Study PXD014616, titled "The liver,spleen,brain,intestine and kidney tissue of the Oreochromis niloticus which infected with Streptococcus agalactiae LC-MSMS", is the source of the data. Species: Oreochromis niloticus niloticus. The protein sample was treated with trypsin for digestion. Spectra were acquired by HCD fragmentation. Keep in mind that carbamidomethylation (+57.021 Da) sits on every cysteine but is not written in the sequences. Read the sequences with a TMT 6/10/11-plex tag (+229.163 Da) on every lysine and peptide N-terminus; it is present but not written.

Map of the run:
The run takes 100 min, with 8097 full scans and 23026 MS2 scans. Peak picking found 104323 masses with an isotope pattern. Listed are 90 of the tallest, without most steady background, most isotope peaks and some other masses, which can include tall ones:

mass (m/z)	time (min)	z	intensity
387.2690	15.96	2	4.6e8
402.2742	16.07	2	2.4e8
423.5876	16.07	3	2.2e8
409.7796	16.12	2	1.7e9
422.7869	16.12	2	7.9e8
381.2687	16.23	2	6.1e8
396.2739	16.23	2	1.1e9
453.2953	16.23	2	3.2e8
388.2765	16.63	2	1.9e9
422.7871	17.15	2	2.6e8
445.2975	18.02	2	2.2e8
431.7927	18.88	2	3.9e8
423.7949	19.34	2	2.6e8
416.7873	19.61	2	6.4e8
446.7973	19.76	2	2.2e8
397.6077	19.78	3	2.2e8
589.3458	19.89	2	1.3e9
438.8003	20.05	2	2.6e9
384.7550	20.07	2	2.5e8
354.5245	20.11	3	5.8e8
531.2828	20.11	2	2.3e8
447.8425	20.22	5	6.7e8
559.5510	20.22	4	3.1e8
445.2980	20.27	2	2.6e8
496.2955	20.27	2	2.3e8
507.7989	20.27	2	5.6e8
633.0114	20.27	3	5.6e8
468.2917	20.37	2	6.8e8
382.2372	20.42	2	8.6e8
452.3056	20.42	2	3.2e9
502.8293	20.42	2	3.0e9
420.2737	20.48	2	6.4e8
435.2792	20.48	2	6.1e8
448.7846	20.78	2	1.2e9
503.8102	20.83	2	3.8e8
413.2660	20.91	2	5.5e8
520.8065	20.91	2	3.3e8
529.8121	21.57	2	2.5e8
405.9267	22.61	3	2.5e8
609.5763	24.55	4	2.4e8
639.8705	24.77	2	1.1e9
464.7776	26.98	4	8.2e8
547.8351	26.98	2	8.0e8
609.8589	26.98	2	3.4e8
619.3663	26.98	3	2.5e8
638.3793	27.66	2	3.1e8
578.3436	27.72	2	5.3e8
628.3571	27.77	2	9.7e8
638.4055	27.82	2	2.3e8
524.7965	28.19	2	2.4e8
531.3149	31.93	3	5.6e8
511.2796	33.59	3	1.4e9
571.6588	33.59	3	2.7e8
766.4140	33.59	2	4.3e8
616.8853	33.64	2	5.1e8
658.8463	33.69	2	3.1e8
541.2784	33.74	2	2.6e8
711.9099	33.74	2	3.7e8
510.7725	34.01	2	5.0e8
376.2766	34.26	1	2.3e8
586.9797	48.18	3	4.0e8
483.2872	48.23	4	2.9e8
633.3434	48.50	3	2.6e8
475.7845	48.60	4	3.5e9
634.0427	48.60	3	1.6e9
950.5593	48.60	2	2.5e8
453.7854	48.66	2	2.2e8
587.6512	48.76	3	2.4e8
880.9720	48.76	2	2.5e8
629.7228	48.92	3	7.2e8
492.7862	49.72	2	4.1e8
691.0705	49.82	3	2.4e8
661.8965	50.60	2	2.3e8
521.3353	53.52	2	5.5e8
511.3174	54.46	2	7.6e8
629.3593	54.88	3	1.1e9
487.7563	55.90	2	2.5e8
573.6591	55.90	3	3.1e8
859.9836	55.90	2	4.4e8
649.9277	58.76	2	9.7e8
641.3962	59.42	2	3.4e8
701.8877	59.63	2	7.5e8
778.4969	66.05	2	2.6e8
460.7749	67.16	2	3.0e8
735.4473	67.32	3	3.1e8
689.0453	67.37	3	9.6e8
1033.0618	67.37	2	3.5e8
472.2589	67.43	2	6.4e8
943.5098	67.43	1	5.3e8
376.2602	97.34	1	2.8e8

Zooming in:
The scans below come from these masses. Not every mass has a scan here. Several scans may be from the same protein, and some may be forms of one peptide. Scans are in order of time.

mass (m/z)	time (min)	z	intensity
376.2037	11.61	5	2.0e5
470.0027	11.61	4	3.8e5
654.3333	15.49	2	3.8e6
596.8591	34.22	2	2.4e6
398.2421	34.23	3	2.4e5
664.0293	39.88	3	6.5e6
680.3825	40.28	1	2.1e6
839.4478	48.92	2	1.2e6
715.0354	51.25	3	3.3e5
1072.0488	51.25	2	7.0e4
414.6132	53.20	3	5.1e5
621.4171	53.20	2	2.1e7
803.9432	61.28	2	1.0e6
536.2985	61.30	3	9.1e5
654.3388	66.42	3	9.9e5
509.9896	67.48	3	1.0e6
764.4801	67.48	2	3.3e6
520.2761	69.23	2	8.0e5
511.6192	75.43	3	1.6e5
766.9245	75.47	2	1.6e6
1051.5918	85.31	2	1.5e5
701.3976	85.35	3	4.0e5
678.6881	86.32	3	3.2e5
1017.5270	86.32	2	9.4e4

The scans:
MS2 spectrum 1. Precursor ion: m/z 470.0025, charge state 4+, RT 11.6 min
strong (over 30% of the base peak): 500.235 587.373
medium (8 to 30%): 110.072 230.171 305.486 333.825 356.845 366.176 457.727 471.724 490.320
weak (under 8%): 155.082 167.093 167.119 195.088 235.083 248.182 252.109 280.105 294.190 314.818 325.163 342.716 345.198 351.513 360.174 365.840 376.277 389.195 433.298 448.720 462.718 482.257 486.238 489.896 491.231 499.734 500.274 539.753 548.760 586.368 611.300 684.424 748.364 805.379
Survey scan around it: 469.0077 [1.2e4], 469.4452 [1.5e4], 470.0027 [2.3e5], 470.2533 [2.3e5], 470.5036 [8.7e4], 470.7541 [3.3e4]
Assignment: DHEHGHGPPPPGGK
Confidence in the match: 99%
Protein: Cystatin domain-containing protein (LOC109194353, A0A669BRP4)
Peak assignments: 376.277 y1; 433.298 y2; 490.320 y3; 587.373 y4; 294.190 y4 2+; 684.424 y5; 342.716 y5 2+; 345.198 b1; 482.257 b2; 611.300 b3; 748.364 b4; 805.379 b5; 471.724 b6 2+; 314.818 b6 3+; 500.235 b7 2+; 333.825 b7 3+; 548.760 b8 2+; 366.176 b8 3+; 462.718 b6-H2O 2+; 491.231 b7-H2O 2+; 539.753 b8-H2O 2+; 155.082 internal GP; 167.093 internal HG-CO; 195.088 internal HG; 252.109 internal GHG; 389.195 internal HGPP; 110.072 immonium H; 230.171 cleaved tag

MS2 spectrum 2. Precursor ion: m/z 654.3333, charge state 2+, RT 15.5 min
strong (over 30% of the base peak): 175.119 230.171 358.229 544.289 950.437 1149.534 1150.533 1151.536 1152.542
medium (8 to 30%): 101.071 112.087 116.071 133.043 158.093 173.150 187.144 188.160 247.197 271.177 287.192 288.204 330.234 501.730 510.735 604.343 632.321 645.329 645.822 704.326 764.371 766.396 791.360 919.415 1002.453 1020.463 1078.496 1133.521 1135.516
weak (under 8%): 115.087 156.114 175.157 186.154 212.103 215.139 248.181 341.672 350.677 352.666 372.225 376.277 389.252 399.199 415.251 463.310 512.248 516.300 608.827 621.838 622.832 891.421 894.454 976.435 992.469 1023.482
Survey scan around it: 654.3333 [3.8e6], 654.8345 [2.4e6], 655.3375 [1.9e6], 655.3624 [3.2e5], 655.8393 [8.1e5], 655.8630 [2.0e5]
Assignment: QGECSQTIR
Confidence in the match: 99%
Protein: Phospholipase A2-activating protein (PLAA, I3K716)
Peak assignments: 175.119 y1; 288.204 y2; 389.252 y3; 604.343 y5; 764.371 y6; 950.437 y8; 358.229 b1; 415.251 b2; 544.289 b3; 704.326 b4; 791.360 b5; 919.415 b6; 1020.463 b7; 158.093 y1-NH3; 271.177 y2-NH3; 372.225 y3-NH3; 1002.453 b7-H2O; 330.234 a1; 516.300 a3; 891.421 a6; 992.469 a7; 645.329 precursor-H2O 2+; 645.822 precursor-NH3 2+; 187.144 internal TI-CO; 215.139 internal TI; 101.071 immonium Q; 112.087 immonium R-NH3; 133.043 immonium C(cam); 230.171 cleaved tag

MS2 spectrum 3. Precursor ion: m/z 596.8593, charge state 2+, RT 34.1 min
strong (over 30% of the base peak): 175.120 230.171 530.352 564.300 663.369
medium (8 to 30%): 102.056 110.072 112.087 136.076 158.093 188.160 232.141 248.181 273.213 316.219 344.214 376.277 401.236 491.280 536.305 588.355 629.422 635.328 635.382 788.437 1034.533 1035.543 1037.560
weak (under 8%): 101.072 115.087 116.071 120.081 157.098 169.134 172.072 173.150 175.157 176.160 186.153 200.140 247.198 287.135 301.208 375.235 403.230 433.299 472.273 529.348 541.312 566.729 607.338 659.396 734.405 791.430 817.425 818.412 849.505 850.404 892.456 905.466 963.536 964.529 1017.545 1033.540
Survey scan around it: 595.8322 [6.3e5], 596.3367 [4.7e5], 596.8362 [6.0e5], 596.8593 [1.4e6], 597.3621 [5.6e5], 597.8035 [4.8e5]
Assignment: NGYVPGK
Confidence in the match: 99%
Protein: Coronin (CORO1C, A0A669CZL0)
Peak assignments: 376.277 y1; 433.299 y2; 530.352 y3; 629.422 y4; 849.505 y6; 344.214 b1; 401.236 b2; 564.300 b3; 663.369 b4; 316.219 a1; 536.305 a3; 136.076 immonium Y; 230.171 cleaved tag

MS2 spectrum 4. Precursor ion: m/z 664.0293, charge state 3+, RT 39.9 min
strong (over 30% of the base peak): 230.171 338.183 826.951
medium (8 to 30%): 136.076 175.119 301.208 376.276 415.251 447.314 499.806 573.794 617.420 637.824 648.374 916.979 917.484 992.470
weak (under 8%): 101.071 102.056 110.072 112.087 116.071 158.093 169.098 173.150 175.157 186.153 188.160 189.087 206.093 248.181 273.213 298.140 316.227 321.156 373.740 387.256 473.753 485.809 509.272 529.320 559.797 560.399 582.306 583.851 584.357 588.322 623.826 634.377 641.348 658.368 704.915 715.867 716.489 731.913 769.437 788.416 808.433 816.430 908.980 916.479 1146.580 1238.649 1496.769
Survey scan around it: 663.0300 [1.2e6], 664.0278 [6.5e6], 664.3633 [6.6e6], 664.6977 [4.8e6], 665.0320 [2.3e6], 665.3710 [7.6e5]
Assignment: ANPEKPAEIEDYR
Confidence in the match: 99%
Protein: Polyribonucleotide nucleotidyltransferase 1, mitochondrial (PNPT1, I3IXA6)
Peak assignments: 175.119 y1; 338.183 y2; 992.470 y8; 788.416 y11 2+; 301.208 b1; 415.251 b2; 641.348 b4; 499.806 b5 2+; 583.851 b7 2+; 648.374 b8 2+; 704.915 b9 2+; 769.437 b10 2+; 826.951 b11 2+; 158.093 y1-NH3; 321.156 y2-NH3; 273.213 a1; 387.256 a2; 169.098 internal PA; 298.140 internal PAE; 102.056 immonium E; 112.087 immonium R-NH3; 136.076 immonium Y; 230.171 cleaved tag; 584.357 b7 2+ isotope

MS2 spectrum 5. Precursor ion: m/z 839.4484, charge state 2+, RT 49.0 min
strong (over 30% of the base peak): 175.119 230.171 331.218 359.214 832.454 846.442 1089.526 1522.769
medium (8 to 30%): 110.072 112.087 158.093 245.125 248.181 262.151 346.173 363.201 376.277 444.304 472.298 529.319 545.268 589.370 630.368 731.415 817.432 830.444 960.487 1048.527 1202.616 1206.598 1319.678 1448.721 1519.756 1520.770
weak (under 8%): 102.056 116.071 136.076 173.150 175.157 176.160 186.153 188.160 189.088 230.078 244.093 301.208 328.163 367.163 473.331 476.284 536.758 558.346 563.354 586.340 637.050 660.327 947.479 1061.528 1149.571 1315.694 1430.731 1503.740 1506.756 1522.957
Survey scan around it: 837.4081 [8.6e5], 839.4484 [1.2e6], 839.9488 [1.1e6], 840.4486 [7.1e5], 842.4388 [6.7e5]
Assignment: ELGTTDNEILTSR
Confidence in the match: 99%
Protein: Polyribonucleotide nucleotidyltransferase 1, mitochondrial (PNPT1, I3IXA6)
Peak assignments: 175.119 y1; 262.151 y2; 363.201 y3; 476.284 y4; 589.370 y5; 832.454 y7; 947.479 y8; 1048.527 y9; 1149.571 y10; 1206.598 y11; 1319.678 y12; 359.214 b1; 472.298 b2; 529.319 b3; 630.368 b4; 731.415 b5; 846.442 b6; 960.487 b7; 1089.526 b8; 1202.616 b9; 1315.694 b10; 158.093 y1-NH3; 245.125 y2-NH3; 346.173 y3-NH3; 331.218 a1; 444.304 a2; 1061.528 a8; 830.444 precursor-H2O 2+; 189.088 internal TS; 230.078 internal DN; 244.093 internal NE; 102.056 immonium E; 112.087 immonium R-NH3; 230.171 cleaved tag

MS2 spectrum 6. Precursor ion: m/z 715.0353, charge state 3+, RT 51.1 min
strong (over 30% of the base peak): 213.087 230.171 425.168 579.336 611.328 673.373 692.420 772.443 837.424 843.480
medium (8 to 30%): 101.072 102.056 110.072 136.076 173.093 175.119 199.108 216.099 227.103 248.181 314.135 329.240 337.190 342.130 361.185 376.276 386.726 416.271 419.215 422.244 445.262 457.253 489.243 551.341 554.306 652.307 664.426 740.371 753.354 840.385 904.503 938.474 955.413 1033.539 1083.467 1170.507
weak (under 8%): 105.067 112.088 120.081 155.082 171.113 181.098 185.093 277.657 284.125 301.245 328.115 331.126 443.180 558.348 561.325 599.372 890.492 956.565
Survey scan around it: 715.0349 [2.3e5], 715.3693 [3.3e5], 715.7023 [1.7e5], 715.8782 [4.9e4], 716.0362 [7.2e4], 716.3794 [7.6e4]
Assignment: VSYIPDETATPEGPPAGGR
Confidence in the match: 99%
Protein: Insulin-like growth factor 2 mRNA binding protein 3 (IGF2BP3, A0A669CDI1)
Peak assignments: 175.119 y1; 457.253 y5; 554.306 y6; 277.657 y6 2+; 611.328 y7; 740.371 y8; 837.424 y9; 419.215 y9 2+; 938.474 y10; 329.240 b1; 416.271 b2; 579.336 b3; 692.420 b4; 904.503 b6; 1033.539 b7; 561.325 b3-H2O; 301.245 a1; 551.341 a3; 664.426 a4; 284.125 internal PEG; 342.130 internal PDE; 443.180 internal PDET; 102.056 immonium E; 112.088 immonium R-NH3; 136.076 immonium Y; 230.171 cleaved tag

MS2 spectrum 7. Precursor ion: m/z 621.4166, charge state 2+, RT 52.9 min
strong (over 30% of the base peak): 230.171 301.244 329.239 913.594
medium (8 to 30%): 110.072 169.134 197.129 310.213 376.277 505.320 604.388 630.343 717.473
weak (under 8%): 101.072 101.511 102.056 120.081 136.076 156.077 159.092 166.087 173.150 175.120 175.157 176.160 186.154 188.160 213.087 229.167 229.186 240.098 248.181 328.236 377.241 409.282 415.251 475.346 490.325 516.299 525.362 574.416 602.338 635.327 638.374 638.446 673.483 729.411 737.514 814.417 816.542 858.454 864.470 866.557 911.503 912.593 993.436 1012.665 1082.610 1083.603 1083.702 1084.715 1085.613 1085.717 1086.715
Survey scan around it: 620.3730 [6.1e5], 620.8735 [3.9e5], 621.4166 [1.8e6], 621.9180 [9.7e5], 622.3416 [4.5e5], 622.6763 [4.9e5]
Assignment: VPVIVEK
Confidence in the match: 99%
Protein: GABA(A) receptor-associated protein b (gabarapa, A0A669E8S4)
Peak assignments: 376.277 y1; 505.320 y2; 604.388 y3; 717.473 y4; 816.542 y5; 913.594 y6; 329.239 b1; 525.362 b3; 638.446 b4; 737.514 b5; 866.557 b6; 301.244 a1; 169.134 internal PV-CO; 197.129 internal PV; 310.213 internal PVI; 409.282 internal PVIV; 102.056 immonium E; 230.171 cleaved tag

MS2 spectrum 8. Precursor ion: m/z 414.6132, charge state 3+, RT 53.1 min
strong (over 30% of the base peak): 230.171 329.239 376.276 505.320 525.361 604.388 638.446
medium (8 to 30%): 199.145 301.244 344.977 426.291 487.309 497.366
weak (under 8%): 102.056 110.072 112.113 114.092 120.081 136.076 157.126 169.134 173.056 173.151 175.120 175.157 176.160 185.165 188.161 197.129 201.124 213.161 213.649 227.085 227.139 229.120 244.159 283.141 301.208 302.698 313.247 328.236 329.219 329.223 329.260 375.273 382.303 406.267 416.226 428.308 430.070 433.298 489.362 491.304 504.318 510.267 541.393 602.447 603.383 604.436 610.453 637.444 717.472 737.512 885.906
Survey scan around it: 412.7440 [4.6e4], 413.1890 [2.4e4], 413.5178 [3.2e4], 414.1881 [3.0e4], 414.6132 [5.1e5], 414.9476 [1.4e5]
Same neutral mass as scan 7, at another charge and at about the same time. The peaks in common include that scan's b1, b3, b4, b5, y1, y2, y3 and y4.
Assignment: VPVIVEK
Confidence in the match: 95%
Protein: GABA(A) receptor-associated protein b (gabarapa, A0A669E8S4)
Peak assignments: 376.276 y1; 505.320 y2; 604.388 y3; 302.698 y3 2+; 717.472 y4; 329.239 b1; 426.291 b2; 525.361 b3; 638.446 b4; 737.512 b5; 487.309 y2-H2O; 244.159 y2-H2O 2+; 301.244 a1; 497.366 a3; 610.453 a4; 169.134 internal PV-CO; 185.165 internal VI-CO; 197.129 internal PV; 201.124 internal VE-CO; 213.161 internal VI; 229.120 internal VE; 102.056 immonium E; 230.171 cleaved tag

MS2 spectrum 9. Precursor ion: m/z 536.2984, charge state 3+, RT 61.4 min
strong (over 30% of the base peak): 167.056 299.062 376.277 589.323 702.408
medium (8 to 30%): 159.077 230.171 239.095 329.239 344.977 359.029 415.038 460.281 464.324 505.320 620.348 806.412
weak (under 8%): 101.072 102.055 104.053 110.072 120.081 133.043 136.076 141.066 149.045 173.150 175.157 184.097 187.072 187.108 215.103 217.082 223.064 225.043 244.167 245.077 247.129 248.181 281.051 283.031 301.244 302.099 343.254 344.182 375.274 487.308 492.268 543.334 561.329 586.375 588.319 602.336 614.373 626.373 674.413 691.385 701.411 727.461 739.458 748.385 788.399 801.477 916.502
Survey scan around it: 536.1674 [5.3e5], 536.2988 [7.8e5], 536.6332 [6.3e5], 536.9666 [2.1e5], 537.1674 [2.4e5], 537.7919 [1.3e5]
Assignment: VMEIVDADEK
Confidence in the match: 99%
Protein: FACT complex subunit (SUPT16H, I3K3R1)
Peak assignments: 376.277 y1; 505.320 y2; 620.348 y3; 691.385 y4; 806.412 y5; 329.239 b1; 460.281 b2; 589.323 b3; 702.408 b4; 801.477 b5; 916.502 b6; 487.308 y2-H2O; 602.336 y3-H2O; 788.399 y5-H2O; 301.244 a1; 561.329 a3; 674.413 a4; 302.099 internal DAD; 102.055 immonium E; 104.053 immonium M; 230.171 cleaved tag

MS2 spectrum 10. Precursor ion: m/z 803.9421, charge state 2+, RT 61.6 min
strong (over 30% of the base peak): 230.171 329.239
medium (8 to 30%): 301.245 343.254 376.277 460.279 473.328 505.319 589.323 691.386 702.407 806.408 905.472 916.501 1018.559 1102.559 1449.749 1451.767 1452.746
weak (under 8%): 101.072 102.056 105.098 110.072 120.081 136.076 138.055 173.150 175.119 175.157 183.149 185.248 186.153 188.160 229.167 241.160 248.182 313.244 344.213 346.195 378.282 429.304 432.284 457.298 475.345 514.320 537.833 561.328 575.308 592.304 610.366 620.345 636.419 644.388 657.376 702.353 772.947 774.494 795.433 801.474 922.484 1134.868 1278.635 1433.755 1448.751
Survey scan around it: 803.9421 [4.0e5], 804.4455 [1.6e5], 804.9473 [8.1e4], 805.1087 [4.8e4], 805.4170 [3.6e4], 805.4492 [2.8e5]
The same neutral mass as scan 9, at another charge and at about the same time. Shared peaks include scan 9's b4, b5, b6, y1, y2, y3, y4 and y5.
Assignment: VMEIVDADEK
Confidence in the match: 99%
Protein: FACT complex subunit (SUPT16H, I3K3R1)
Peak assignments: 376.277 y1; 505.319 y2; 620.345 y3; 691.386 y4; 806.408 y5; 905.472 y6; 1018.559 y7; 1278.635 y9; 329.239 b1; 460.279 b2; 589.323 b3; 702.407 b4; 801.474 b5; 916.501 b6; 1102.559 b8; 301.245 a1; 432.284 a2; 561.328 a3; 795.433 precursor-NH3 2+; 102.056 immonium E; 230.171 cleaved tag

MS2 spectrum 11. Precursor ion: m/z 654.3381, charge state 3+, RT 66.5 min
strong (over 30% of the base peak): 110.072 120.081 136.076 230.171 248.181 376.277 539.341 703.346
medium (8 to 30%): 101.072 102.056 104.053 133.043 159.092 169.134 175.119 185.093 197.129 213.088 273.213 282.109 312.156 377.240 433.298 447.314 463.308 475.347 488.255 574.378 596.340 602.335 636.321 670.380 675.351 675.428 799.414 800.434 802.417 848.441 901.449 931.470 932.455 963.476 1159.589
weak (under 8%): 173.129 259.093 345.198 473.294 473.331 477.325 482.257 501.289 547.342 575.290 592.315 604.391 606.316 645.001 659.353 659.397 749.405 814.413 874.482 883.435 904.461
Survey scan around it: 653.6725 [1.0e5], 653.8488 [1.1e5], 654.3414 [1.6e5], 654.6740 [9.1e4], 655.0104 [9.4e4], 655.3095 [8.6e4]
Assignment: EESQVPVDEIFFHR
Confidence in the match: 90%
Protein: CCAAT/enhancer-binding protein zeta (CEBPZ, I3KR14)
Peak assignments: 175.119 y1; 606.316 y4; 848.441 y6; 963.476 y7; 1159.589 y9; 488.255 b2; 575.290 b3; 703.346 b4; 802.417 b5; 675.351 a4; 312.156 internal PVD; 101.072 immonium Q; 102.056 immonium E; 110.072 immonium H; 120.081 immonium F; 230.171 cleaved tag

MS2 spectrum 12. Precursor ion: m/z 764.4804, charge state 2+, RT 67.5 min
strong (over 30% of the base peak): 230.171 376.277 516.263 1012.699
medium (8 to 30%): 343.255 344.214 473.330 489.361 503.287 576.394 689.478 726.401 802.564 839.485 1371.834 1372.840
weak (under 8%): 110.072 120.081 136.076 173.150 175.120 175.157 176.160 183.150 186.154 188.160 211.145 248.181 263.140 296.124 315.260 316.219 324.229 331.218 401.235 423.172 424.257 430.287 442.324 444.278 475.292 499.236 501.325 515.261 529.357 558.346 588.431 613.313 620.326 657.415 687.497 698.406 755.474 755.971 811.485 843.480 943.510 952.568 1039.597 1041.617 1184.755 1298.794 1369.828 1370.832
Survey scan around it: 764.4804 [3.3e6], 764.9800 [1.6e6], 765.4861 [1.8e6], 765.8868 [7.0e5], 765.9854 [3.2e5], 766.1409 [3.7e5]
Assignment: NGDPILISLK
Confidence in the match: 99%
Protein: Coronin (CORO1C, A0A669CZL0)
Peak assignments: 376.277 y1; 489.361 y2; 576.394 y3; 689.478 y4; 802.564 y5; 1012.699 y7; 1184.755 y9; 344.214 b1; 401.235 b2; 516.263 b3; 613.313 b4; 726.401 b5; 839.485 b6; 952.568 b7; 1039.597 b8; 499.236 b3-NH3; 316.219 a1; 698.406 a5; 811.485 a6; 755.474 precursor-H2O 2+; 755.971 precursor-NH3 2+; 183.150 internal PI-CO; 211.145 internal PI; 324.229 internal PIL; 230.171 cleaved tag

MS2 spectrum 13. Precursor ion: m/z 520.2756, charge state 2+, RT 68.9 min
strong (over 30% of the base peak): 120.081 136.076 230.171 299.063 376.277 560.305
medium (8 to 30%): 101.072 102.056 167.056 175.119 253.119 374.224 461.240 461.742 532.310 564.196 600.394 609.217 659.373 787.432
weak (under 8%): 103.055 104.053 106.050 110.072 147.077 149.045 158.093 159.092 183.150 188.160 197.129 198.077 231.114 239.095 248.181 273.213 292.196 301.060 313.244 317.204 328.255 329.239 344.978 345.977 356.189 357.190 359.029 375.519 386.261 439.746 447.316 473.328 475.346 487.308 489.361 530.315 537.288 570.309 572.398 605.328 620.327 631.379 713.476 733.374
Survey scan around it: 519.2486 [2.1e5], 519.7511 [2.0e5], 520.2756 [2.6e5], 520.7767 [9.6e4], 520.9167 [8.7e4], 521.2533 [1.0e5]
Assignment: SGWVQFS
Confidence in the match: 65%
Protein: NECAP endocytosis associated 2 (NECAP2, A0A669BUF9), if the peptide is right
Peak assignments: 106.050 y1; 253.119 y2; 317.204 b1; 374.224 b2; 560.305 b3; 659.373 b4; 787.432 b5; 532.310 a3; 631.379 a4; 101.072 immonium Q; 120.081 immonium F; 159.092 immonium W; 230.171 cleaved tag

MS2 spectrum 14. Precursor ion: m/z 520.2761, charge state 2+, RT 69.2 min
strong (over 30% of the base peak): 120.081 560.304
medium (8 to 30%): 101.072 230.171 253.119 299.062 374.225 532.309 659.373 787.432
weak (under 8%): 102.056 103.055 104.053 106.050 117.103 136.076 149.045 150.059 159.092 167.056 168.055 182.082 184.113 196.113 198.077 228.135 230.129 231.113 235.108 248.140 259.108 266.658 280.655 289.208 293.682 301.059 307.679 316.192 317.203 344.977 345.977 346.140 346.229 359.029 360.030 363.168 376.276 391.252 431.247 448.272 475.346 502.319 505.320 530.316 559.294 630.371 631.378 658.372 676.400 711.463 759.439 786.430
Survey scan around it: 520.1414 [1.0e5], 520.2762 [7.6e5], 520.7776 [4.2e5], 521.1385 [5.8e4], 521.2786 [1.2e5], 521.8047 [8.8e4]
Assignment: SGWVQFS
Confidence in the match: 85%
Protein: NECAP endocytosis associated 2 (NECAP2, A0A669BUF9)
Peak assignments: 106.050 y1; 253.119 y2; 317.203 b1; 374.225 b2; 560.304 b3; 659.373 b4; 787.432 b5; 235.108 y2-H2O; 363.168 y3-H2O; 289.208 a1; 346.229 a2; 532.309 a3; 631.378 a4; 759.439 a5; 228.135 internal VQ; 101.072 immonium Q; 120.081 immonium F; 159.092 immonium W; 230.171 cleaved tag

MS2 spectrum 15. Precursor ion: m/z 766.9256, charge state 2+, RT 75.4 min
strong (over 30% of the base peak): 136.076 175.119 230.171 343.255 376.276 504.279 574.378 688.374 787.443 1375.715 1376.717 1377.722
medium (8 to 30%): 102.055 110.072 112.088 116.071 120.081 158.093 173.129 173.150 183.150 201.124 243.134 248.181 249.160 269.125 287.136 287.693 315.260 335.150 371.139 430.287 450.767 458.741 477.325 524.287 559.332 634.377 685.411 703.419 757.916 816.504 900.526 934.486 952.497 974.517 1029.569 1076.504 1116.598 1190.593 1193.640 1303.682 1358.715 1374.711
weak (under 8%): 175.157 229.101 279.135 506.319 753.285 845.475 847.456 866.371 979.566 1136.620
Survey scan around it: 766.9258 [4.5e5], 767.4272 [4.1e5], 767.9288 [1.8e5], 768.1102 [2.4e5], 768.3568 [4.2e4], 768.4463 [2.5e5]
Assignment: LSEEVLESLER
Confidence in the match: 99%
Protein: Phospholipase A2-activating protein (PLAA, I3K716)
Peak assignments: 175.119 y1; 504.279 y4; 845.475 y7; 974.517 y8; 1190.593 y10; 343.255 b1; 430.287 b2; 559.332 b3; 688.374 b4; 787.443 b5; 900.526 b6; 1029.569 b7; 1116.598 b8; 158.093 y1-NH3; 287.136 y2-NH3; 315.260 a1; 757.916 precursor-H2O 2+; 102.055 immonium E; 112.088 immonium R-NH3; 230.171 cleaved tag

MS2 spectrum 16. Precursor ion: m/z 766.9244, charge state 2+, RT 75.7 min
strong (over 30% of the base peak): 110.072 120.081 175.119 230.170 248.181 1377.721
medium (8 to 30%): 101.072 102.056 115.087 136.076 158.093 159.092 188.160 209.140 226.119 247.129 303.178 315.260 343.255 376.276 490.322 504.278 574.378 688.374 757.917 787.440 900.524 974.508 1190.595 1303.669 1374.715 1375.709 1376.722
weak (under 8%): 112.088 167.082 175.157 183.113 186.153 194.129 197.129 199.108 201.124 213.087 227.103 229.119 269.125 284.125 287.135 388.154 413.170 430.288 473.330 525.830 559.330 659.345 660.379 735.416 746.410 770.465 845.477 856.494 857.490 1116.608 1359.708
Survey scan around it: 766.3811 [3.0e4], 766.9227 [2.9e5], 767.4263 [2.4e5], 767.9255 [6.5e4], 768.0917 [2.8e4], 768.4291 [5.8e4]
The same precursor as scan 15 and at about the same time. Recurring here: scan 15's b5, b6, b8, y1, y4, y7, y8 and y10.
Assignment: LSEEVLESLER
Confidence in the match: 99%
Protein: Phospholipase A2-activating protein (PLAA, I3K716)
Peak assignments: 175.119 y1; 504.278 y4; 746.410 y6; 845.477 y7; 974.508 y8; 1190.595 y10; 343.255 b1; 430.288 b2; 559.330 b3; 688.374 b4; 787.440 b5; 900.524 b6; 1116.608 b8; 158.093 y1-NH3; 287.135 y2-NH3; 315.260 a1; 660.379 a4; 757.917 precursor-H2O 2+; 102.056 immonium E; 112.088 immonium R-NH3; 230.170 cleaved tag

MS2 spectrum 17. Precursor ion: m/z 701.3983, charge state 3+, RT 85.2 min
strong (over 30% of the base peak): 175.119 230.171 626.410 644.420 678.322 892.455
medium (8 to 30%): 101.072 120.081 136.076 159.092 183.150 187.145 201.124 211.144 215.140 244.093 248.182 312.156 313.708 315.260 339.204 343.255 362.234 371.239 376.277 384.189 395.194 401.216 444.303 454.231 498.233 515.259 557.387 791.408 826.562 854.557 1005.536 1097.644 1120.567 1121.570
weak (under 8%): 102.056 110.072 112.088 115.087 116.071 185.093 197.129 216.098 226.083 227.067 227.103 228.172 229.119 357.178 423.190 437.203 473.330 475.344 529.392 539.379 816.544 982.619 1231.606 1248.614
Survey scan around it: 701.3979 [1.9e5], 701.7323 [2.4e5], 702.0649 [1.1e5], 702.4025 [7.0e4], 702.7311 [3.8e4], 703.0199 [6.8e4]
Assignment: ITISPLQDLTLYNPER
Confidence in the match: 99%
Protein: Insulin-like growth factor 2 mRNA binding protein 3 (IGF2BP3, A0A669CDI1)
Peak assignments: 175.119 y1; 401.216 y3; 515.259 y4; 678.322 y5; 791.408 y6; 892.455 y7; 1005.536 y8; 1120.567 y9; 1248.614 y10; 343.255 b1; 444.303 b2; 557.387 b3; 644.420 b4; 854.557 b6; 982.619 b7; 1097.644 b8; 384.189 y3-NH3; 498.233 y4-NH3; 1231.606 y10-NH3; 539.379 b3-H2O; 626.410 b4-H2O; 315.260 a1; 529.392 a3; 826.562 a6; 183.150 internal PL-CO; 185.093 internal SP; 187.145 internal TI-CO; 197.129 internal TI-H2O; 201.124 internal IS; 211.144 internal PL; 215.140 internal TI; 216.098 internal QD-CO; 227.103 internal PE; 229.119 internal DL; 244.093 internal QD; 339.204 internal PLQ; 357.178 internal LQD; 454.231 internal PLQD; 101.072 immonium Q; 102.056 immonium E; 112.088 immonium R-NH3; 136.076 immonium Y; 230.171 cleaved tag; 1121.570 y9 isotope

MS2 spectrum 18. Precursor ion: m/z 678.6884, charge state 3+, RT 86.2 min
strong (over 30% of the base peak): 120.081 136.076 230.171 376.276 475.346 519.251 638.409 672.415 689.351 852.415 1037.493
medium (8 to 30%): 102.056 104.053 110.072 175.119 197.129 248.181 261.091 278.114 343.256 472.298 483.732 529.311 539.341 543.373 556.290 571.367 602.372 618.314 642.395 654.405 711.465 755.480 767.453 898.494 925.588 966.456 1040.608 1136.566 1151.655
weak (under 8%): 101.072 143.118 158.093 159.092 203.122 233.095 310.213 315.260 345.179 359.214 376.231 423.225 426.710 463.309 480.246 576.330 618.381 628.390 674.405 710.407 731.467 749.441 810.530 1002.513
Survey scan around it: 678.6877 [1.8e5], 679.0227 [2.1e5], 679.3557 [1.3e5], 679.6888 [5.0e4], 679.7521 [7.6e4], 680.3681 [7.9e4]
Assignment: ICDAYNAVMEYVK
Confidence in the match: 99%
Protein: FACT complex subunit (SUPT16H, I3K3R1)
Peak assignments: 376.276 y1; 475.346 y2; 638.409 y3; 767.453 y4; 898.494 y5; 343.256 b1; 618.314 b3; 689.351 b4; 852.415 b5; 966.456 b6; 1037.493 b7; 1136.566 b8; 749.441 y4-H2O; 315.260 a1; 233.095 internal ME-CO; 261.091 internal ME; 278.114 internal YN; 102.056 immonium E; 104.053 immonium M; 136.076 immonium Y; 230.171 cleaved tag

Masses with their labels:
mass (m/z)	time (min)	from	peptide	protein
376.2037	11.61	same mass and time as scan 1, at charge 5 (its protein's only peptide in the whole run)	DHEHGHGPPPPGGK	Cystatin domain-containing protein (A0A669BRP4) (rests on one peptide)
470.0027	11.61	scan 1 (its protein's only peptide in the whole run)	DHEHGHGPPPPGGK	Cystatin domain-containing protein (A0A669BRP4) (rests on one peptide)
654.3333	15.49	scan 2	QGECSQTIR	PLAA
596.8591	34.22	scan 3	NGYVPGK	CORO1C
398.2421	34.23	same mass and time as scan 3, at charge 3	NGYVPGK	CORO1C
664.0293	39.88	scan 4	ANPEKPAEIEDYR	PNPT1
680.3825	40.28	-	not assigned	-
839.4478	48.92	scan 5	ELGTTDNEILTSR	PNPT1
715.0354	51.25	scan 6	VSYIPDETATPEGPPAGGR	IGF2BP3
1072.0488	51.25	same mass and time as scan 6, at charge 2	VSYIPDETATPEGPPAGGR	IGF2BP3
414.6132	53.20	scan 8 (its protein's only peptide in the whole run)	VPVIVEK	gabarapa (rests on one peptide)
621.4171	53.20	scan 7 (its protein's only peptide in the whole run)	VPVIVEK	gabarapa (rests on one peptide)
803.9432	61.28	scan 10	VMEIVDADEK	SUPT16H
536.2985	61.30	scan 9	VMEIVDADEK	SUPT16H
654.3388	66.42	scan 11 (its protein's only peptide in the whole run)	EESQVPVDEIFFHR	CEBPZ (rests on one peptide)
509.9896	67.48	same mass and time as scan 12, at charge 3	NGDPILISLK	CORO1C
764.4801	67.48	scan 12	NGDPILISLK	CORO1C
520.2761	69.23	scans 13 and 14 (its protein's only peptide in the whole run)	SGWVQFS	NECAP2 (rests on one peptide)
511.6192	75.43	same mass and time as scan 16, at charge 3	LSEEVLESLER	PLAA
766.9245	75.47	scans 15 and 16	LSEEVLESLER	PLAA
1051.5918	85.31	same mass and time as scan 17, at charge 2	ITISPLQDLTLYNPER	IGF2BP3
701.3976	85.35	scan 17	ITISPLQDLTLYNPER	IGF2BP3
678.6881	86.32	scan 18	ICDAYNAVMEYVK	SUPT16H
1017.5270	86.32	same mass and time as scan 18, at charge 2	ICDAYNAVMEYVK	SUPT16H

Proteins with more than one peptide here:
- Scans 2, 15 and 16: 2 peptides of Phospholipase A2-activating protein (PLAA, I3K716). These scans cover residues 264-272 and 570-580 of its 800 residues.
- Scans 3 and 12: 2 peptides of Coronin (CORO1C, A0A669CZL0). These scans cover residues 403-419 of its 487 residues.
- Scans 4 and 5: 2 peptides of Polyribonucleotide nucleotidyltransferase 1, mitochondrial (PNPT1, I3IXA6). These scans cover residues 106-118 and 500-512 of its 767 residues.
- Scans 6 and 17: 2 peptides of Insulin-like growth factor 2 mRNA binding protein 3 (IGF2BP3, A0A669CDI1). These scans cover residues 153-171 and 311-326 of its 613 residues.
- Scans 9, 10 and 18: 2 peptides of FACT complex subunit (SUPT16H, I3K3R1). These scans cover residues 202-211 and 322-334 of its 1109 residues.